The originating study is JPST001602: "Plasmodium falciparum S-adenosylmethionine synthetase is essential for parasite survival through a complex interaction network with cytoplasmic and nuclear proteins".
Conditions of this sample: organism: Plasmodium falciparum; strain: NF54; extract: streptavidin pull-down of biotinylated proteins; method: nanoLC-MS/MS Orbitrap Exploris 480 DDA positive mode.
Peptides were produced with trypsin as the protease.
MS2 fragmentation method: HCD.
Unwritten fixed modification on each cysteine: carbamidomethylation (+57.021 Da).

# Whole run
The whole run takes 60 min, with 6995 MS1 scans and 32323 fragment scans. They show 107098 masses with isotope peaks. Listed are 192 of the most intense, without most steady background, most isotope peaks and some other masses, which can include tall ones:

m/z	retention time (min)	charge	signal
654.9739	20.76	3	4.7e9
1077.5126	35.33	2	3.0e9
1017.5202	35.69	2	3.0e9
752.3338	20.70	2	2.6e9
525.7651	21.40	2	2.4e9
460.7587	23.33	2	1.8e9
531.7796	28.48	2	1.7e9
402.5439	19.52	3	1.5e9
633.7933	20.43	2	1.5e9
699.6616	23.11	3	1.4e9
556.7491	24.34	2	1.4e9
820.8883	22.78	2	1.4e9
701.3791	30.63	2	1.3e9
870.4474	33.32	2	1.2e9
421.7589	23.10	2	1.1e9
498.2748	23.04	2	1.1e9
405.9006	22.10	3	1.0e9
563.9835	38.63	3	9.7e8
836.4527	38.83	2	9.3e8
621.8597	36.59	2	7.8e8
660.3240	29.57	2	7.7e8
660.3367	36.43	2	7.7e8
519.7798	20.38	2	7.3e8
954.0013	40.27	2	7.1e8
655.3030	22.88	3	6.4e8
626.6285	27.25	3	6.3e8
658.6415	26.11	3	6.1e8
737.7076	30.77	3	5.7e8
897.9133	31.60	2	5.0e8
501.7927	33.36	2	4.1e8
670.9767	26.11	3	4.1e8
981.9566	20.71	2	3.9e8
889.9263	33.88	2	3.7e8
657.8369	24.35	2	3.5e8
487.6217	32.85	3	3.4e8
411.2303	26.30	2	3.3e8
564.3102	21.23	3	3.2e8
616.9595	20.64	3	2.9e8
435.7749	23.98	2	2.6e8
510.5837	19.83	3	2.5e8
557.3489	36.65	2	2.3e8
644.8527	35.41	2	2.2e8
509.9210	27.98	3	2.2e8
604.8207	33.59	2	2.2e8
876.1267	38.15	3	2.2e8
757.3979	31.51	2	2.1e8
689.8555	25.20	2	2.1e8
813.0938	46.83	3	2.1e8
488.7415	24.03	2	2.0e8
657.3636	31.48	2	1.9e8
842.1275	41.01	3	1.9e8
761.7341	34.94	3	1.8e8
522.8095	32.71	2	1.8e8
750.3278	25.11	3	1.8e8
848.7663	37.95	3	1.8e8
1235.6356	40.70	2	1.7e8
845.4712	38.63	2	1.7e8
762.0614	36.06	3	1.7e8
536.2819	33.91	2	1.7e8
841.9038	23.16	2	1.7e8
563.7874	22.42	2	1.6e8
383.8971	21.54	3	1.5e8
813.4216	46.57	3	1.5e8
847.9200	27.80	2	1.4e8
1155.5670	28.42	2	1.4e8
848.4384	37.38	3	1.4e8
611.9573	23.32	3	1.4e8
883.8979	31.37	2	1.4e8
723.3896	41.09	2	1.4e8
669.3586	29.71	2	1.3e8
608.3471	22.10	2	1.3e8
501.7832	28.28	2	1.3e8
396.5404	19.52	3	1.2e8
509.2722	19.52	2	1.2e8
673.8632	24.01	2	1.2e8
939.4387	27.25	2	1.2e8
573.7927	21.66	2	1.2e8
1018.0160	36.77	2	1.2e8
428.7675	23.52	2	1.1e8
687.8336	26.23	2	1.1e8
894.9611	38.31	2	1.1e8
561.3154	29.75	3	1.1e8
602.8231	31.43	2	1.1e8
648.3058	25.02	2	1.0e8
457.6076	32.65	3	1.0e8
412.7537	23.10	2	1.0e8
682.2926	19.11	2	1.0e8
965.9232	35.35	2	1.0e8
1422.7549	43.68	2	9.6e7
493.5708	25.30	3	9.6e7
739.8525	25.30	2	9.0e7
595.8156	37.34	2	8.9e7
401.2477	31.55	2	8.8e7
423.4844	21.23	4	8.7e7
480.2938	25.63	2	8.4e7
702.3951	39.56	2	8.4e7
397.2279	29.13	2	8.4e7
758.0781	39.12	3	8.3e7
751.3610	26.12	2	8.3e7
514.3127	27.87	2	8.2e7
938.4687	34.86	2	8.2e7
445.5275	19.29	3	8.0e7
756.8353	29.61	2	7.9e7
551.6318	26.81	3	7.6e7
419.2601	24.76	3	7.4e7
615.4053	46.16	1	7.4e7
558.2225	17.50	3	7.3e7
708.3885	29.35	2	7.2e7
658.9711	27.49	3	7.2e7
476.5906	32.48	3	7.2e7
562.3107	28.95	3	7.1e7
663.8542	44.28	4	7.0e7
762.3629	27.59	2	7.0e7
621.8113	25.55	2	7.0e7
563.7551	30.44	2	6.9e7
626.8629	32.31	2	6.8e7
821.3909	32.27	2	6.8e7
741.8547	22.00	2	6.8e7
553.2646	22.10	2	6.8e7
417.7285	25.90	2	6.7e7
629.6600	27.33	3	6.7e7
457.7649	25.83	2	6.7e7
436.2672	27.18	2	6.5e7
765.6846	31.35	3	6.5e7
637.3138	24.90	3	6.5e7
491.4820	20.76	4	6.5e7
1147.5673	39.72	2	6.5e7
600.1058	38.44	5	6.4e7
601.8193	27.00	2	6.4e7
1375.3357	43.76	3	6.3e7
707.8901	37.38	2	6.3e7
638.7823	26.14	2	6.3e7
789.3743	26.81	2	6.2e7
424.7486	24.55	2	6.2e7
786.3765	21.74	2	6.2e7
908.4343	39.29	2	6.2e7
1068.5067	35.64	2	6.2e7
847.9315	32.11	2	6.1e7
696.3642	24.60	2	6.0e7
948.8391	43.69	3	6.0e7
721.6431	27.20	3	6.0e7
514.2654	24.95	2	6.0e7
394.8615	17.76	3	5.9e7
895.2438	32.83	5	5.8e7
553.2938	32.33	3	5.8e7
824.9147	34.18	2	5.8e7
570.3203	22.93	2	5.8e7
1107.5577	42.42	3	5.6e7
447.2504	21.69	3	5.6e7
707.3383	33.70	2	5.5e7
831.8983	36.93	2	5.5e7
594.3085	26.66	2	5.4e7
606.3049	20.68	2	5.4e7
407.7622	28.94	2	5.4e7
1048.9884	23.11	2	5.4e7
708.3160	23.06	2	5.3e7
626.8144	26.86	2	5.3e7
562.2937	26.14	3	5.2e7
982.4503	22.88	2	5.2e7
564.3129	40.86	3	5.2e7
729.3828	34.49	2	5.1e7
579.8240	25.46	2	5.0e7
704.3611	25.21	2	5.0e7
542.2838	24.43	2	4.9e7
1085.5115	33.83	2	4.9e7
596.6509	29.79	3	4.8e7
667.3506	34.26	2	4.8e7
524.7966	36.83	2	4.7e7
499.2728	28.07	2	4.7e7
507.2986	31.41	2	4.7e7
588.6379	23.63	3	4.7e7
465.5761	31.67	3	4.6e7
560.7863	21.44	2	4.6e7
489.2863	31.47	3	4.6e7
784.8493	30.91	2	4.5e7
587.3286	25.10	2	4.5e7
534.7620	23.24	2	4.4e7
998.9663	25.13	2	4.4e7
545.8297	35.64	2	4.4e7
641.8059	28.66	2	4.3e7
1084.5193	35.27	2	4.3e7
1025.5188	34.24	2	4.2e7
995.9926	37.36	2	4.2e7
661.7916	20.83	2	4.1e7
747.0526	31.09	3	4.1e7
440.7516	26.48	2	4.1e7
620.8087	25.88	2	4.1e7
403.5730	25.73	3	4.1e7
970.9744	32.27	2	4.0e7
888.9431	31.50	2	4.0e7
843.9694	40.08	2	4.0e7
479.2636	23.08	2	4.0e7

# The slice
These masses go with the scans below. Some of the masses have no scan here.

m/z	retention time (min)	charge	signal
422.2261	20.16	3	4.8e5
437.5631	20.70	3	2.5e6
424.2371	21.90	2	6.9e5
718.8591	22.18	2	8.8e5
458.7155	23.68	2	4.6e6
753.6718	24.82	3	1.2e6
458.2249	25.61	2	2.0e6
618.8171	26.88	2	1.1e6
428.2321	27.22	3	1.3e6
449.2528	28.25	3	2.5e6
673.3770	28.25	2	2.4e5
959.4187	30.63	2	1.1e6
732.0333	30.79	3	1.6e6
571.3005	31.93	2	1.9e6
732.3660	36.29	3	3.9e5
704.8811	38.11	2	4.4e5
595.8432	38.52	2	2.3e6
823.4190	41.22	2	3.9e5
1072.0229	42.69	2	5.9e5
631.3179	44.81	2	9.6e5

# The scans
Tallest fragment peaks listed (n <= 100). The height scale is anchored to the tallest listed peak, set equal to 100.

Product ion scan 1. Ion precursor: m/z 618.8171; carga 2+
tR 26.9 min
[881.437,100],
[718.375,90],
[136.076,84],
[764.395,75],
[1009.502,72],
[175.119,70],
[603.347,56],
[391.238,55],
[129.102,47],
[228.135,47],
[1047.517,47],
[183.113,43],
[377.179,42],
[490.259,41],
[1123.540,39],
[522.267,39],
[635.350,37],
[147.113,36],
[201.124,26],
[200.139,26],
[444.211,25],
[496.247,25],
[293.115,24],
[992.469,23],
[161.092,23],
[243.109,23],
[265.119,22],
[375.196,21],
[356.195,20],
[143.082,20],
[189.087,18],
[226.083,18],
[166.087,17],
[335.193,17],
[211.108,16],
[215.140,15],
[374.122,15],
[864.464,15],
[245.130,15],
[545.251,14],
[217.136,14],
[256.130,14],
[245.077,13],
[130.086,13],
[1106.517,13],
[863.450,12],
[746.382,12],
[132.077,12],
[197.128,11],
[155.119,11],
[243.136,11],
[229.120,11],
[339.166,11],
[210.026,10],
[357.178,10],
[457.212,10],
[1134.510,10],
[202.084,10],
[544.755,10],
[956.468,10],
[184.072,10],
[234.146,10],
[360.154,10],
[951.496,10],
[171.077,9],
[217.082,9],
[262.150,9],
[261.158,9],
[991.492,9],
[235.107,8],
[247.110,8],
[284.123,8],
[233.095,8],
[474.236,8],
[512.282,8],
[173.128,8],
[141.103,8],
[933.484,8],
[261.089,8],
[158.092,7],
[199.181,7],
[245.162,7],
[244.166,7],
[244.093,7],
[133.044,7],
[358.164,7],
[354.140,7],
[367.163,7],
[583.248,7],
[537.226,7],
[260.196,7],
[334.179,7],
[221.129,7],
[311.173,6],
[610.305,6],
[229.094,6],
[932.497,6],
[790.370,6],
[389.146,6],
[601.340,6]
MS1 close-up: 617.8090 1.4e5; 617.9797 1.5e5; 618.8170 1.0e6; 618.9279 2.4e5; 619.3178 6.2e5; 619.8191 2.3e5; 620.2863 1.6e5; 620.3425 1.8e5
Interpreted peaks: 136.076 immonium Y, 158.092 y1-NH3, 173.128 LS-CO internal, 175.119 y1, 183.113 LS-H2O internal, 200.139 a2, 201.124 LS internal, 211.108 b2-NH3, 228.135 b2, 229.120 DL internal, 243.109 NQ internal, 339.166 b3-NH3, 356.195 b3, 360.154 y3-NH3, 377.179 y3, 490.259 y4, 496.247 y8-H2O²⁺, 603.347 y5, 610.305 precursor-NH3²⁺, 718.375 y6, 881.437 y7, 991.492 y8-H2O, 992.469 y8-NH3, 1009.502 y8, 1106.517 y9-NH3, 1123.540 y9
Peptide: INQYDLLSDR
Estimated confidence: confident
Close rivals: none

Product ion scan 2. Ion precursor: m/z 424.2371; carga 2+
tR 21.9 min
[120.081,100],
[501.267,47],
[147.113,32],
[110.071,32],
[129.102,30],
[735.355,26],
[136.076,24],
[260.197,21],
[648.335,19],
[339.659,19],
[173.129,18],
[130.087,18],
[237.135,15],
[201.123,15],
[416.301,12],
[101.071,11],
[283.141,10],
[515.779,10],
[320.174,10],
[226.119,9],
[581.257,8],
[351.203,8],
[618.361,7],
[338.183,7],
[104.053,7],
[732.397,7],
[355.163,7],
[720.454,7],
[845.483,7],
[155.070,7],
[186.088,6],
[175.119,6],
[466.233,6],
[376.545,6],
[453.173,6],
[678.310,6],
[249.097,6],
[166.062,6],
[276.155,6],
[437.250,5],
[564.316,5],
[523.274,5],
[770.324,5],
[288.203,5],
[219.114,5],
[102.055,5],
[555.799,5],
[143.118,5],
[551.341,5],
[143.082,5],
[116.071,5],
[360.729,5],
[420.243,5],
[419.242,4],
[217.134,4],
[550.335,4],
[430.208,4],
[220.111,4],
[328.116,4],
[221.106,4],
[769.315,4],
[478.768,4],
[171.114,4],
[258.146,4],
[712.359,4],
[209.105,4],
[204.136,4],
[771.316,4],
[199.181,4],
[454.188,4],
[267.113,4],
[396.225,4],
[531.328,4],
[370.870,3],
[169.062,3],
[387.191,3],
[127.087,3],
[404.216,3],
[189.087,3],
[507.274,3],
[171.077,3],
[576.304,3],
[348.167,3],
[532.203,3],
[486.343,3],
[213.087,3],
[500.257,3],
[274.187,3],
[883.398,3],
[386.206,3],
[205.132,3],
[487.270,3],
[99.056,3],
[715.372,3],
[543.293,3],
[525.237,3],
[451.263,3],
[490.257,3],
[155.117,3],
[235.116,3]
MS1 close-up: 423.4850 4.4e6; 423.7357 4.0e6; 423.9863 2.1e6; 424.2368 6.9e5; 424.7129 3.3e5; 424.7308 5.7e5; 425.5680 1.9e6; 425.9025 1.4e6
Interpreted peaks: 101.071 immonium Q, 175.119 y1, 213.087 b2-NH3, 288.203 y2, 416.301 y3, 531.328 y4, 618.361 y5
Peptide: TQSDKLR
Estimated confidence: fairly confident
Close rivals: none

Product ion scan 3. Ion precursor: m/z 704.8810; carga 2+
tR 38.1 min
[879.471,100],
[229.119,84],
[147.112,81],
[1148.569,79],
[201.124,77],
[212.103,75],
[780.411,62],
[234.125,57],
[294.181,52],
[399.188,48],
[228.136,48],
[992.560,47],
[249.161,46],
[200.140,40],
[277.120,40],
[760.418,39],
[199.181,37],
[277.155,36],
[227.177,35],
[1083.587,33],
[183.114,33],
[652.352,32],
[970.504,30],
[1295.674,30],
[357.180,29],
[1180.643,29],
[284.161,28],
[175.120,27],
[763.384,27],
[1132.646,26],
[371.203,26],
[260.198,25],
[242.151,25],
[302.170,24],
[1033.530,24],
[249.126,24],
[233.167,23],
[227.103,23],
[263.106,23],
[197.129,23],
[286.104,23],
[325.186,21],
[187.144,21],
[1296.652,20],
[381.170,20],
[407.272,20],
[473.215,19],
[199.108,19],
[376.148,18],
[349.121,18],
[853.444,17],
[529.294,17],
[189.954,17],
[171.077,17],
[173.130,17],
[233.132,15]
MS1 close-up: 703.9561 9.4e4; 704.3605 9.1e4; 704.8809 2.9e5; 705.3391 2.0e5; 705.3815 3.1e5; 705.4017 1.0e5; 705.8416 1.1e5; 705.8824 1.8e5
Interpreted peaks: 147.112 y1, 201.124 a2, 229.119 b2, 277.155 y2-NH3, 294.181 y2, 302.170 a3, 399.188 b4-H2O, 407.272 y3, 473.215 VQNM internal, 652.352 y5, 763.384 y6-NH3, 780.411 y6, 853.444 b8-H2O, 879.471 y7, 992.560 y8, 1180.643 y10, 1295.674 y11
Peptide: IDTSLVQNMIFK
Estimated confidence: confident
Close rivals: none

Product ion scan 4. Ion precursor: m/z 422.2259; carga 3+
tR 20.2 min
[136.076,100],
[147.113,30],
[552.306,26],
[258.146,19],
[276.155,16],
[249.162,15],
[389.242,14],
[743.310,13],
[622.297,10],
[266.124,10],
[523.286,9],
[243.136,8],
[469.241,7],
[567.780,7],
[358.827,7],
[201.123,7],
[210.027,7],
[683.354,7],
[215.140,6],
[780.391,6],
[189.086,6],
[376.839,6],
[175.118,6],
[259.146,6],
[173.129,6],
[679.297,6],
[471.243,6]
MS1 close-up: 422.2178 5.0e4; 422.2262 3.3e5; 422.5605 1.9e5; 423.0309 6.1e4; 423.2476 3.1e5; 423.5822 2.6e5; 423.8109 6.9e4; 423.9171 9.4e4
Interpreted peaks: 136.076 immonium Y, 147.113 y1, 243.136 b4²⁺, 258.146 y2-H2O, 276.155 y2, 389.242 y3, 469.241 KNEP internal, 552.306 y4, 567.780 y9-NH3²⁺, 683.354 y5, 780.391 y6
Peptide: IKNEPMYLEK
Estimated confidence: confident
Close rivals: none

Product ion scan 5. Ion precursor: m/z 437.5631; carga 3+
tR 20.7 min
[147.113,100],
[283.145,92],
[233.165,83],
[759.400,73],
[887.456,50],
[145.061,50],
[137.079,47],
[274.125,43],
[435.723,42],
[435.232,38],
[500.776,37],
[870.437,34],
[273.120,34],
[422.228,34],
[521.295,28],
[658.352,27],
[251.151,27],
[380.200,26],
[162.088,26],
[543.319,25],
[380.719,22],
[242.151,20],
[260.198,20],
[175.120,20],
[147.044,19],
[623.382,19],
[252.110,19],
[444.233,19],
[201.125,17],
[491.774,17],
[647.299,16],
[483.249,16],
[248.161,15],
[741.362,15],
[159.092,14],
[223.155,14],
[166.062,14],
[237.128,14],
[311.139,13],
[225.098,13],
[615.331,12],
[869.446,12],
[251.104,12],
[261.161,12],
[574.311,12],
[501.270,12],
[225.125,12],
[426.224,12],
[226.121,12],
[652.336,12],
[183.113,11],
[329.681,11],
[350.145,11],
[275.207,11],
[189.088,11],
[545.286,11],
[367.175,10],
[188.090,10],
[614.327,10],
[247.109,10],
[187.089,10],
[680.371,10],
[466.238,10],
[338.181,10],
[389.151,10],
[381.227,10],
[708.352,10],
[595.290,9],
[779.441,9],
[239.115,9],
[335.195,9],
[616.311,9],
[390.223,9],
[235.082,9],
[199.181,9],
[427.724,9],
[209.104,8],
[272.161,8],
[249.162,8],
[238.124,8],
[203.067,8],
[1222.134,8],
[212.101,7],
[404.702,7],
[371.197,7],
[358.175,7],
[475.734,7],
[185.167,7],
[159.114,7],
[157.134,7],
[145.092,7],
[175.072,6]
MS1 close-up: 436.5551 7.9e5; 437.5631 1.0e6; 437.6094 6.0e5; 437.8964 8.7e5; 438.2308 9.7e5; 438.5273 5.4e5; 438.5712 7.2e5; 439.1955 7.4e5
Interpreted peaks: 147.113 y1, 159.092 y3-H2O²⁺, 175.072 SS internal, 189.088 ST internal, 233.165 FI-CO internal, 239.115 TH internal, 242.151 IQ internal, 248.161 y2, 261.161 FI internal, 283.145 a2, 311.139 b2, 329.681 y6²⁺, 335.195 y3, 338.181 THV internal, 367.175 QTH internal, 371.197 y7-H2O²⁺, 380.200 y7²⁺, 422.228 y4, 435.232 y8-H2O²⁺, 435.723 y8-NH3²⁺, 444.233 y8²⁺, 466.238 QTHV internal, 491.774 y9-H2O²⁺, 500.776 y9²⁺, 521.295 y5, 574.311 y10²⁺, 658.352 y6, 759.400 y7, 869.446 y8-H2O, 870.437 y8-NH3, 887.456 y8
Peptide: YFIQTHVSSTK
Estimated confidence: confident
Close rivals: none

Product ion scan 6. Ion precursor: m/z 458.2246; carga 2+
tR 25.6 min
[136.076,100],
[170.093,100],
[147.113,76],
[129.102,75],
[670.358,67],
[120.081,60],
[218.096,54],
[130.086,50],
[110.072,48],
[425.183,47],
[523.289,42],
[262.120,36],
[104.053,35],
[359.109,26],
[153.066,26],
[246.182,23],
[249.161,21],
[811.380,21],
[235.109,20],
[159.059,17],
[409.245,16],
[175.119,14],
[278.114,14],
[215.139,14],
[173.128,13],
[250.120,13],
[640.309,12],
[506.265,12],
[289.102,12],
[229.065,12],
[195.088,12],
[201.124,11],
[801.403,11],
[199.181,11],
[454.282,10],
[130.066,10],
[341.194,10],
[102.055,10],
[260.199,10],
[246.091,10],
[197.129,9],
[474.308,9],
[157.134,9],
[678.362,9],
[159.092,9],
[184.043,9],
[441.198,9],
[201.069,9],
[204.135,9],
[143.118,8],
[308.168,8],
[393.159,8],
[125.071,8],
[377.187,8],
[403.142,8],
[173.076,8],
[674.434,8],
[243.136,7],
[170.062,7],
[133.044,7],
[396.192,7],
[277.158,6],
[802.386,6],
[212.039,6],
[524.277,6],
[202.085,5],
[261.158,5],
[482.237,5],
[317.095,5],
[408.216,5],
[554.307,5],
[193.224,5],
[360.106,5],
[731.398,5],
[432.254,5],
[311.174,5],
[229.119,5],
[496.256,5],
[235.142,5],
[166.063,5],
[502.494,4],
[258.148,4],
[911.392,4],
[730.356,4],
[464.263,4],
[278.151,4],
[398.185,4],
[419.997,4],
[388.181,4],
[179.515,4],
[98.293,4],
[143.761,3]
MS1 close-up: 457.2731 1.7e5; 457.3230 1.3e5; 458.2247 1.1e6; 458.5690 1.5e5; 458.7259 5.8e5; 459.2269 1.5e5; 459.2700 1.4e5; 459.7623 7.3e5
Interpreted peaks: 104.053 immonium M, 120.081 immonium F, 129.102 y1-H2O, 130.086 y1-NH3, 136.076 immonium Y, 147.113 y1, 218.096 a2, 229.065 b2-NH3, 246.091 b2, 246.182 y2, 393.159 b3, 409.245 y3, 425.183 FNY internal, 506.265 y4-NH3, 523.289 y4, 670.358 y5, 801.403 y6
Peptide: NMFNYVK
Estimated confidence: confident
Close rivals: none

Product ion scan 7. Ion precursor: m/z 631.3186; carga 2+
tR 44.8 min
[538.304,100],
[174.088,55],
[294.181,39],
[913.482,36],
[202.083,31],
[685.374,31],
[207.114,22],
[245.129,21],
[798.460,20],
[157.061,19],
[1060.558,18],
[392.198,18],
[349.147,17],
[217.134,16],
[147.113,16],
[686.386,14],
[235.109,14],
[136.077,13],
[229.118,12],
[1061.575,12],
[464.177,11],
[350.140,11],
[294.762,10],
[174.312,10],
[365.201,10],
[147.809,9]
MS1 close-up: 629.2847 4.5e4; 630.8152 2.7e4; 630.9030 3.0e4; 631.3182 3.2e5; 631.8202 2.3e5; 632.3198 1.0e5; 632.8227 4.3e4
Interpreted peaks: 147.113 y1, 174.088 a2, 202.083 b2, 207.114 SF-CO internal, 217.134 FP-CO internal, 229.118 DI internal, 235.109 SF internal, 245.129 FP internal, 294.181 y2, 349.147 b3, 392.198 FPF internal, 464.177 b4, 538.304 y4, 685.374 y5, 798.460 y6, 913.482 y7, 1060.558 y8
Peptide: NSFDIFPFFK
Estimated confidence: confident
Close rivals: none

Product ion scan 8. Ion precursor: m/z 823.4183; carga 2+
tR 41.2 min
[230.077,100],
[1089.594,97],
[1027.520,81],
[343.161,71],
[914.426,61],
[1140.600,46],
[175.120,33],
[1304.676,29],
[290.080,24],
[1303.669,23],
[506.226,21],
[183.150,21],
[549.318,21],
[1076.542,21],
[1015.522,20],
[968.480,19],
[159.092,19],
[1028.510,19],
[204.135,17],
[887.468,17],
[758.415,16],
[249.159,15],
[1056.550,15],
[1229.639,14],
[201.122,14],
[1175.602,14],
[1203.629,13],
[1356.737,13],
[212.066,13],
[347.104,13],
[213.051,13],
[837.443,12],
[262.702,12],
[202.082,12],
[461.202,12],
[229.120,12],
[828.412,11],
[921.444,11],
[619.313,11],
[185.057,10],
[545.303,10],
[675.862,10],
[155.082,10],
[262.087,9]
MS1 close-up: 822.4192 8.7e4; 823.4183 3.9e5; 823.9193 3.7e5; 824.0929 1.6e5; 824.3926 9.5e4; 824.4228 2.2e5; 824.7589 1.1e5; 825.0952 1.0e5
Interpreted peaks: 175.120 y1, 201.122 LS internal, 202.082 a2, 212.066 b2-H2O, 213.051 b2-NH3, 230.077 b2, 343.161 b3, 506.226 b4, 549.318 y4, 619.313 b5, 914.426 y7, 1027.520 y8, 1140.600 y9, 1303.669 y10, 1304.676 y10 iso1
Peptide: DNLYILSYDNFLR
Estimated confidence: confident
Close rivals: none

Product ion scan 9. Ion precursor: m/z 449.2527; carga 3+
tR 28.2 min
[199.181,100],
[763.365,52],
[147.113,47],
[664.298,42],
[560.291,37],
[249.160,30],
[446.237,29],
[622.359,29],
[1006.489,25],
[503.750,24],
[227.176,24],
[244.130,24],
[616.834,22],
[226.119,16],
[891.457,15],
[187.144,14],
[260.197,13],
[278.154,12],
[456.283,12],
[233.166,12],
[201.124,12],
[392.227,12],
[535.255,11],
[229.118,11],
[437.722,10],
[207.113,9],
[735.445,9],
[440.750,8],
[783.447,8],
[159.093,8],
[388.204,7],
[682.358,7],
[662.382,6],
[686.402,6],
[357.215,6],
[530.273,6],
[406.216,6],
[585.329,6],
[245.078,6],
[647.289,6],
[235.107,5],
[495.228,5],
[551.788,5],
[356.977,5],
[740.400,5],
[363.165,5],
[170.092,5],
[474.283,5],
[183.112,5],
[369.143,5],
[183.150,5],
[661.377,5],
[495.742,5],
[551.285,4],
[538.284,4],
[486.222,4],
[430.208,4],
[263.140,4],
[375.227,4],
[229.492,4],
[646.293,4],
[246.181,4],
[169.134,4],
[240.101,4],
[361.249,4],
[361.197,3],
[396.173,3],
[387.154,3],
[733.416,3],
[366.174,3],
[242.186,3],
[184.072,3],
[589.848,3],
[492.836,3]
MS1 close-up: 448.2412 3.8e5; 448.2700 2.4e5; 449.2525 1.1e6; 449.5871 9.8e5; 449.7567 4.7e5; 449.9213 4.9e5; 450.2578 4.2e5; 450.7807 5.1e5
Interpreted peaks: 147.113 y1, 199.181 a2, 201.124 LD-CO internal, 227.176 b2, 229.118 LD internal, 244.130 DK internal, 278.154 y2, 357.215 LDK internal, 369.143 EEQ-H2O internal, 387.154 EEQ internal, 388.204 y3-H2O, 406.216 y3, 437.722 y7-NH3²⁺, 446.237 y7²⁺, 456.283 LDKV internal, 486.222 VEEQ internal, 503.750 y8²⁺, 535.255 y4, 551.285 y9-H2O²⁺, 551.788 y9-H2O²⁺ iso1, 560.291 y9²⁺, 616.834 y10²⁺, 646.293 y5-H2O, 664.298 y5, 763.365 y6, 891.457 y7, 1006.489 y8
Peptide: LLLDKVEEQMK
Estimated confidence: confident
Close rivals: none

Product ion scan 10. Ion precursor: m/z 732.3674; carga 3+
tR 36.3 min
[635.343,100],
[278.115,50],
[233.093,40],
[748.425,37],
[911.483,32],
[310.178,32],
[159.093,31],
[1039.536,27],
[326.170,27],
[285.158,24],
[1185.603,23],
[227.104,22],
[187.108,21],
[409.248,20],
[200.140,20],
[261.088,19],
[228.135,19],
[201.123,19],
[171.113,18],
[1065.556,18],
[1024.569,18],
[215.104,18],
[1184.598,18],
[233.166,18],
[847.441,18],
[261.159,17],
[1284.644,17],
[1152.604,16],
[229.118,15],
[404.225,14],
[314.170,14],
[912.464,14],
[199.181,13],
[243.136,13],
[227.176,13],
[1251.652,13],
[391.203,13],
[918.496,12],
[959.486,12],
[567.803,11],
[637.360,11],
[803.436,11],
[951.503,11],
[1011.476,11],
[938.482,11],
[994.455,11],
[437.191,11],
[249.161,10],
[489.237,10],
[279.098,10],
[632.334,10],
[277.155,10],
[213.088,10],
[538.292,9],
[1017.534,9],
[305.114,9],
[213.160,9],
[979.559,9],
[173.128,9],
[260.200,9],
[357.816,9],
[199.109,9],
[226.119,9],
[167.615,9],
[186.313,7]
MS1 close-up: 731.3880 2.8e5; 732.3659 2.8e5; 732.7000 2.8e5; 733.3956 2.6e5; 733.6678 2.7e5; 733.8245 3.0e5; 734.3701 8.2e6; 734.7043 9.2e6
Interpreted peaks: 261.088 b2-NH3, 278.115 b2, 310.178 y2, 326.170 PEV internal, 391.203 b3, 409.248 y3, 489.237 PEVY internal, 538.292 y4, 635.343 y5, 748.425 y6, 911.483 y7, 959.486 y15²⁺, 994.455 b8-NH3, 1011.476 b8, 1024.569 y8, 1184.598 y9, 1185.603 y9 iso1
Peptide: YNLDDKYVCLYLPEVYK
Estimated confidence: confident
Close rivals: none

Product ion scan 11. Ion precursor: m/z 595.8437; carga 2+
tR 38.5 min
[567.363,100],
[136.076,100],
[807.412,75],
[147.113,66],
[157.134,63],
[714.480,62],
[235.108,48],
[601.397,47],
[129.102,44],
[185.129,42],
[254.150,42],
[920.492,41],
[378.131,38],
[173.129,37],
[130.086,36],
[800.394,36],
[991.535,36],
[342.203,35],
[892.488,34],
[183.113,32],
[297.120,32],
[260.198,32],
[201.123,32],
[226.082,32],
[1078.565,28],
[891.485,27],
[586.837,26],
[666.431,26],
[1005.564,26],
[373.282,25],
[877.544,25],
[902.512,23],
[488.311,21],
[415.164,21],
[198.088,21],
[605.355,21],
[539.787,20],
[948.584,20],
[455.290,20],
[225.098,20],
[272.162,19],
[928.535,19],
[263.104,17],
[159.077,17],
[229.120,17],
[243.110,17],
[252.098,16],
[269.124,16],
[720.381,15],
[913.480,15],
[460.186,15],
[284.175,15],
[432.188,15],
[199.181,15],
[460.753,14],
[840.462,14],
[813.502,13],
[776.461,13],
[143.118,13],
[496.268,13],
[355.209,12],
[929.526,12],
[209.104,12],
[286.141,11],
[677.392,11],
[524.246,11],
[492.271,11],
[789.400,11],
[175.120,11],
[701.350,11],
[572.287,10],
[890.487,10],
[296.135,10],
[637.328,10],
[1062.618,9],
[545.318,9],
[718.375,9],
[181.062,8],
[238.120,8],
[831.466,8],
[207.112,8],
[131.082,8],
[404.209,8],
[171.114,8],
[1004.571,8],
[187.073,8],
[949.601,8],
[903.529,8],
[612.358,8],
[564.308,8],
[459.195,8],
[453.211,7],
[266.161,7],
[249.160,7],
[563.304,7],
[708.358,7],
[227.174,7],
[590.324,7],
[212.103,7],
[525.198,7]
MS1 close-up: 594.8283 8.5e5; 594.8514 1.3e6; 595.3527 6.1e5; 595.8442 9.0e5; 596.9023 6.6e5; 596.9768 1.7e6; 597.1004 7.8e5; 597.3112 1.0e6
Interpreted peaks: 129.102 y1-H2O, 130.086 y1-NH3, 136.076 immonium Y, 147.113 y1, 225.098 b2-H2O, 226.082 b2-NH3, 243.110 b2, 260.198 y2, 296.135 b3-H2O, 297.120 b3-NH3, 342.203 LLD internal, 373.282 y3, 455.290 LLDL internal, 459.195 b4-H2O, 460.186 b4-NH3, 488.311 y4, 572.287 b5-H2O, 586.837 precursor-H2O²⁺, 601.397 y5, 714.480 y6, 800.394 b7-H2O, 877.544 y7, 913.480 b8-H2O, 948.584 y8, 1062.618 y9
Peptide: QNAYLLDLLK
Estimated confidence: confident
Close rivals: none
Probable second peptide in the scan: DFDFVPPVVR [z=2] - 175.120 y1, 263.104 b2, 378.131 b3, 525.198 b4, 567.363 y5, 666.431 y6, 813.502 y7, 928.535 y8

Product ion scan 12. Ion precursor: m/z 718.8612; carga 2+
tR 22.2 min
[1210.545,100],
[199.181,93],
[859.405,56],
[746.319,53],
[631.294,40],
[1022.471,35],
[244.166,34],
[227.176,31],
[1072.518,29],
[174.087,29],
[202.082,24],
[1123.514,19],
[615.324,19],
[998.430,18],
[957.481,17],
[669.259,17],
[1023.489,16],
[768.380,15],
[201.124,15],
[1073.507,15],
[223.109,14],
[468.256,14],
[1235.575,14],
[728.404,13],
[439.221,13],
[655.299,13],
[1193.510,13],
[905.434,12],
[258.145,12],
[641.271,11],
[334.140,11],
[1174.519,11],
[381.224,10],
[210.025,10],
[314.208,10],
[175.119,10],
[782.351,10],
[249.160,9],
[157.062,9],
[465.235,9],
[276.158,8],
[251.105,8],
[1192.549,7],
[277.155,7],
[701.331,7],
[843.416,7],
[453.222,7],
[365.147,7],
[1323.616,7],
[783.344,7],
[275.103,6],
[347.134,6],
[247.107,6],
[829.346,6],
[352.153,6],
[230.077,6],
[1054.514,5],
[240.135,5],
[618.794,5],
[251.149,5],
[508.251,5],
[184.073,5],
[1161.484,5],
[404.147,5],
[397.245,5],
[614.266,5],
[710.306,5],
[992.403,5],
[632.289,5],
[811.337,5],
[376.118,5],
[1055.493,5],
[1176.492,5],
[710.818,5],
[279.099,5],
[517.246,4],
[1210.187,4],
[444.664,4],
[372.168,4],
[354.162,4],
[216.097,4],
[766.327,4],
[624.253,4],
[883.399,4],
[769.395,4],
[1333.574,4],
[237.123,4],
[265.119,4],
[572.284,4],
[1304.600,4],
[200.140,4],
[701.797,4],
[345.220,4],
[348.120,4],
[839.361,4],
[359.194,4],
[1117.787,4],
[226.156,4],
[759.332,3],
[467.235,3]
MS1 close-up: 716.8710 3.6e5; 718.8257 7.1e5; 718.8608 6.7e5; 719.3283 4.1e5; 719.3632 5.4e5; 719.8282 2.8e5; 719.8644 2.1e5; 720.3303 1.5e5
Interpreted peaks: 175.119 y1, 199.181 a2, 201.124 IS internal, 202.082 DN-CO internal, 227.176 b2, 230.077 DN internal, 237.123 TY-CO internal, 247.107 TY-H2O internal, 249.160 YI-CO internal, 265.119 TY internal, 277.155 YI internal, 314.208 b3, 334.140 STY-H2O internal, 352.153 STY internal, 365.147 y6-NH3²⁺, 397.245 b4-H2O, 465.235 ISTY internal, 517.246 y4, 614.266 y5-NH3, 631.294 y5, 746.319 y6, 859.405 y7, 1022.471 y8, 1123.514 y9, 1192.549 y10-H2O, 1193.510 y10-NH3, 1210.545 y10, 1323.616 y11
Peptide: IISTYIDNNNNR
Estimated confidence: confident
Close rivals: none

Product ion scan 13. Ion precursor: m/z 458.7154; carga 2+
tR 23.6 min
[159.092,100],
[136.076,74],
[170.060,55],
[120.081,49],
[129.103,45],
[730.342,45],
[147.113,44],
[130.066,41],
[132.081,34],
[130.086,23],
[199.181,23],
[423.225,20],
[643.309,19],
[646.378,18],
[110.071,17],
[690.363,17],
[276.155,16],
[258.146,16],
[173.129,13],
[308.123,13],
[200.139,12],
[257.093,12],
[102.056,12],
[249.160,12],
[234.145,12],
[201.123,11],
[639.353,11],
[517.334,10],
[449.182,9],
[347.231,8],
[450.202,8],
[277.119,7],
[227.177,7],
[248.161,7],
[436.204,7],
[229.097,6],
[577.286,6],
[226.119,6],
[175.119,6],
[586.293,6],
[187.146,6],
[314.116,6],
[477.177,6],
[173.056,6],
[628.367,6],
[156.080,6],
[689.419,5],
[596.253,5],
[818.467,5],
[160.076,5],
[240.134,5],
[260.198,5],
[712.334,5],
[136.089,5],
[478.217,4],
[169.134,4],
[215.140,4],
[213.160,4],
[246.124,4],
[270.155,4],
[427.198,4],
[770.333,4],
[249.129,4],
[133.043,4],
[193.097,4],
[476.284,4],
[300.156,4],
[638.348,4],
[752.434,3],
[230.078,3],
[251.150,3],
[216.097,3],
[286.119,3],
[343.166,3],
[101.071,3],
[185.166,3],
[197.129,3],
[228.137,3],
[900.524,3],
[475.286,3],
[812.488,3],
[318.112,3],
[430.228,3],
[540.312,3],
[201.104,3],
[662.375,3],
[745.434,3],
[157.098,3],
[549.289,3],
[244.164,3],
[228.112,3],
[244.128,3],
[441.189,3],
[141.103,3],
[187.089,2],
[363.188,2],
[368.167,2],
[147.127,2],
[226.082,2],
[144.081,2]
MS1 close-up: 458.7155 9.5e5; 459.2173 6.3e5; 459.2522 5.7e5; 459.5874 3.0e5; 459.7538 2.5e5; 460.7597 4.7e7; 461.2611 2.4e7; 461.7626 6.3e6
Interpreted peaks: 102.056 immonium E, 120.081 immonium F, 129.103 y1-H2O, 130.086 y1-NH3, 136.076 immonium Y, 147.113 y1, 159.092 immonium W, 246.124 a2, 258.146 y2-H2O, 276.155 y2, 308.123 SGY internal, 423.225 y3, 450.202 precursor-NH3²⁺, 586.293 y4, 643.309 y5, 712.334 y6-H2O, 730.342 y6
Peptide: WSGYFEK
Estimated confidence: confident
Close rivals: none

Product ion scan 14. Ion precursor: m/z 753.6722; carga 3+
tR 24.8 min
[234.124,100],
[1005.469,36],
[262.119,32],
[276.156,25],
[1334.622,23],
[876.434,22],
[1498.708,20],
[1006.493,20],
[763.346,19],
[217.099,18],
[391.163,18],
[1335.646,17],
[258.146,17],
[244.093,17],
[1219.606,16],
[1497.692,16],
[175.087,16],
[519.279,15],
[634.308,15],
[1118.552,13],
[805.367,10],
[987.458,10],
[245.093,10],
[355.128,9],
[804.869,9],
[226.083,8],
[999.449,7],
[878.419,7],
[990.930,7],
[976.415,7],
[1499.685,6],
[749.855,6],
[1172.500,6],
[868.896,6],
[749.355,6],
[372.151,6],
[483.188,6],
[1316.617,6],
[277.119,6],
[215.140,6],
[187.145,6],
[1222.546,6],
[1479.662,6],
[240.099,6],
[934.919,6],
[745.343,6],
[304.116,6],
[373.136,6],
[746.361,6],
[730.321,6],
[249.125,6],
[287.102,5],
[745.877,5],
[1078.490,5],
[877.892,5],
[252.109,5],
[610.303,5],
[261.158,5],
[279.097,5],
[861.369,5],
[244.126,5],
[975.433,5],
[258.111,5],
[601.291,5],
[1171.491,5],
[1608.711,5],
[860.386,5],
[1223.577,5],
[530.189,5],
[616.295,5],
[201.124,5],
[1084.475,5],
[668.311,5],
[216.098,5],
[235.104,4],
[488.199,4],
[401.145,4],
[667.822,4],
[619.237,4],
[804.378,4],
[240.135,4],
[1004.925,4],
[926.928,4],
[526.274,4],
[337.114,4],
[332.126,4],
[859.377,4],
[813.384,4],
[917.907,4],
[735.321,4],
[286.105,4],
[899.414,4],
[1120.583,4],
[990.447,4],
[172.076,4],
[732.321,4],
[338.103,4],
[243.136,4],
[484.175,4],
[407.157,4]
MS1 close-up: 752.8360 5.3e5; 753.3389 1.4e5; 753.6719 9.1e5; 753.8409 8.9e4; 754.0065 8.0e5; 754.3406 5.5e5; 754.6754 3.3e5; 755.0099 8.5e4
Interpreted peaks: 187.145 TI-CO internal, 215.140 TI internal, 216.098 EN-CO internal, 226.083 EN-H2O internal, 234.124 a2, 240.099 EQ-H2O internal, 243.136 IE internal, 244.093 EN internal, 245.093 b2-NH3, 249.125 FE-CO internal, 258.111 EQ internal, 258.146 y2-H2O, 262.119 b2, 276.156 y2, 277.119 FE internal, 279.097 YD internal, 355.128 ENE-H2O internal, 372.151 NEQ internal, 373.136 ENE internal, 391.163 b3, 407.157 QYD internal, 488.199 EDKD internal, 519.279 y4, 610.303 y10²⁺, 616.295 y5-H2O, 634.308 y5, 667.822 y11²⁺, 745.343 y6-H2O, 749.355 y12²⁺, 749.855 y12²⁺ iso1, 763.346 y6, 804.378 y13-H2O²⁺, 804.869 y13-NH3²⁺, 805.367 y13-NH3²⁺ iso1, 813.384 y13²⁺, 868.896 y14-H2O²⁺, 876.434 y7, 877.892 y14²⁺, 934.919 b15²⁺, 987.458 y8-H2O, 990.447 y16-H2O²⁺, 990.930 y16-NH3²⁺, 999.449 y16²⁺, 1005.469 y8, 1118.552 y9, 1219.606 y10, 1316.617 y11-H2O, 1334.622 y11, 1497.692 y12, 1608.711 y13-NH3
Peptide: NFENEQYDTIELEDKDEK
Estimated confidence: confident
Close rivals: none

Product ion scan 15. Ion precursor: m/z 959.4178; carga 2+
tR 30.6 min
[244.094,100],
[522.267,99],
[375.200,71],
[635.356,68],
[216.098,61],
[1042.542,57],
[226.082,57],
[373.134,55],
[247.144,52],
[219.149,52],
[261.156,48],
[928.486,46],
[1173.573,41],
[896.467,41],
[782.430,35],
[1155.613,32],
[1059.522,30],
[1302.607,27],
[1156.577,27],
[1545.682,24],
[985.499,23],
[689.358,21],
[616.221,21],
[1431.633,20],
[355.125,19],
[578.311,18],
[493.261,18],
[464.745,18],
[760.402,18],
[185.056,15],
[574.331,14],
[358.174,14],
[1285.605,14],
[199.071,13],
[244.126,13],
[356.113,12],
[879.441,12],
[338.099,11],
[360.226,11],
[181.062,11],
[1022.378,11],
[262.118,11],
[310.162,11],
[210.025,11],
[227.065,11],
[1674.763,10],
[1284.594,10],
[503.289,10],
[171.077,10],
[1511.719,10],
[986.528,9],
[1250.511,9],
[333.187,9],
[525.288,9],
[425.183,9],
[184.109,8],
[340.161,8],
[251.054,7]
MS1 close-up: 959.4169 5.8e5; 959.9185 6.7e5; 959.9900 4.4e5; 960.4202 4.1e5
Interpreted peaks: 216.098 a2, 226.082 b2-H2O, 227.065 b2-NH3, 244.094 b2, 244.126 y2-NH3, 261.156 y2, 262.118 NF internal, 355.125 b3-H2O, 356.113 b3-NH3, 358.174 y3-NH3, 373.134 b3, 375.200 y3, 425.183 YNF internal, 522.267 y4, 616.221 b5, 635.356 y5, 782.430 y6, 879.441 y7-NH3, 896.467 y7, 1022.378 b8, 1059.522 y8, 1173.573 y9, 1284.594 y10-H2O, 1285.605 y10-NH3, 1302.607 y10, 1431.633 y11, 1545.682 y12, 1674.763 y13
Peptide: NEENEENYNFLFNNK
Estimated confidence: confident
Close rivals: none

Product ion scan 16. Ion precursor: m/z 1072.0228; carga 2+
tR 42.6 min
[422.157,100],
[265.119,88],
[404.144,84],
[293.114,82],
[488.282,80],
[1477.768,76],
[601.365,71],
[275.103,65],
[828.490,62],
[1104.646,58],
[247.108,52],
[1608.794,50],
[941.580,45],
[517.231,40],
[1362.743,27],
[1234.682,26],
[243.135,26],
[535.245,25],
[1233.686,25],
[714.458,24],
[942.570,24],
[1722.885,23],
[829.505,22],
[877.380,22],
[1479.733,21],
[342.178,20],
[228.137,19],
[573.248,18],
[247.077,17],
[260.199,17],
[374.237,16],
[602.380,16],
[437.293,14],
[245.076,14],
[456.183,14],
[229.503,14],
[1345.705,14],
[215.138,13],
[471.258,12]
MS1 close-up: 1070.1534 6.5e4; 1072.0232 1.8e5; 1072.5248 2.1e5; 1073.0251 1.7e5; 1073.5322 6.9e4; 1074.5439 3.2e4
Interpreted peaks: 215.138 EL-CO internal, 228.137 LN internal, 243.135 EL internal, 245.076 DE internal, 247.077 MD internal, 260.199 y2, 265.119 a2, 275.103 b2-H2O, 293.114 b2, 342.178 INN internal, 374.237 y3, 404.144 b3-H2O, 422.157 b3, 471.258 y4-NH3, 488.282 y4, 517.231 b4-H2O, 535.245 b4, 601.365 y5, 714.458 y6, 828.490 y7, 941.580 y8, 1104.646 y9, 1233.686 y10, 1234.682 y10 iso1, 1345.705 y11-NH3, 1362.743 y11, 1477.768 y12, 1608.794 y13
Peptide: EYELMDEEYLNIINNIK
Estimated confidence: confident
Close rivals: none

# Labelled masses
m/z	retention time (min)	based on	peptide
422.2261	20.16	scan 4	IKNEPMYLEK
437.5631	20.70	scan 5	YFIQTHVSSTK
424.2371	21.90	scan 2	TQSDKLR
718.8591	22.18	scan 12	IISTYIDNNNNR
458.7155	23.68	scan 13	WSGYFEK
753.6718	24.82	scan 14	NFENEQYDTIELEDKDEK
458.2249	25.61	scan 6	NMFNYVK
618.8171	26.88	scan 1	INQYDLLSDR
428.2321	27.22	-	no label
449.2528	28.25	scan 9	LLLDKVEEQMK
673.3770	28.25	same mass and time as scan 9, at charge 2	LLLDKVEEQMK
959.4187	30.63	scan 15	NEENEENYNFLFNNK
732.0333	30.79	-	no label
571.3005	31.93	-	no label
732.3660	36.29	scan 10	YNLDDKYVCLYLPEVYK
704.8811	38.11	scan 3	IDTSLVQNMIFK
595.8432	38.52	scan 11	QNAYLLDLLK
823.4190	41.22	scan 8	DNLYILSYDNFLR
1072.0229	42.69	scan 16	EYELMDEEYLNIINNIK
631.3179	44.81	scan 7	NSFDIFPFFK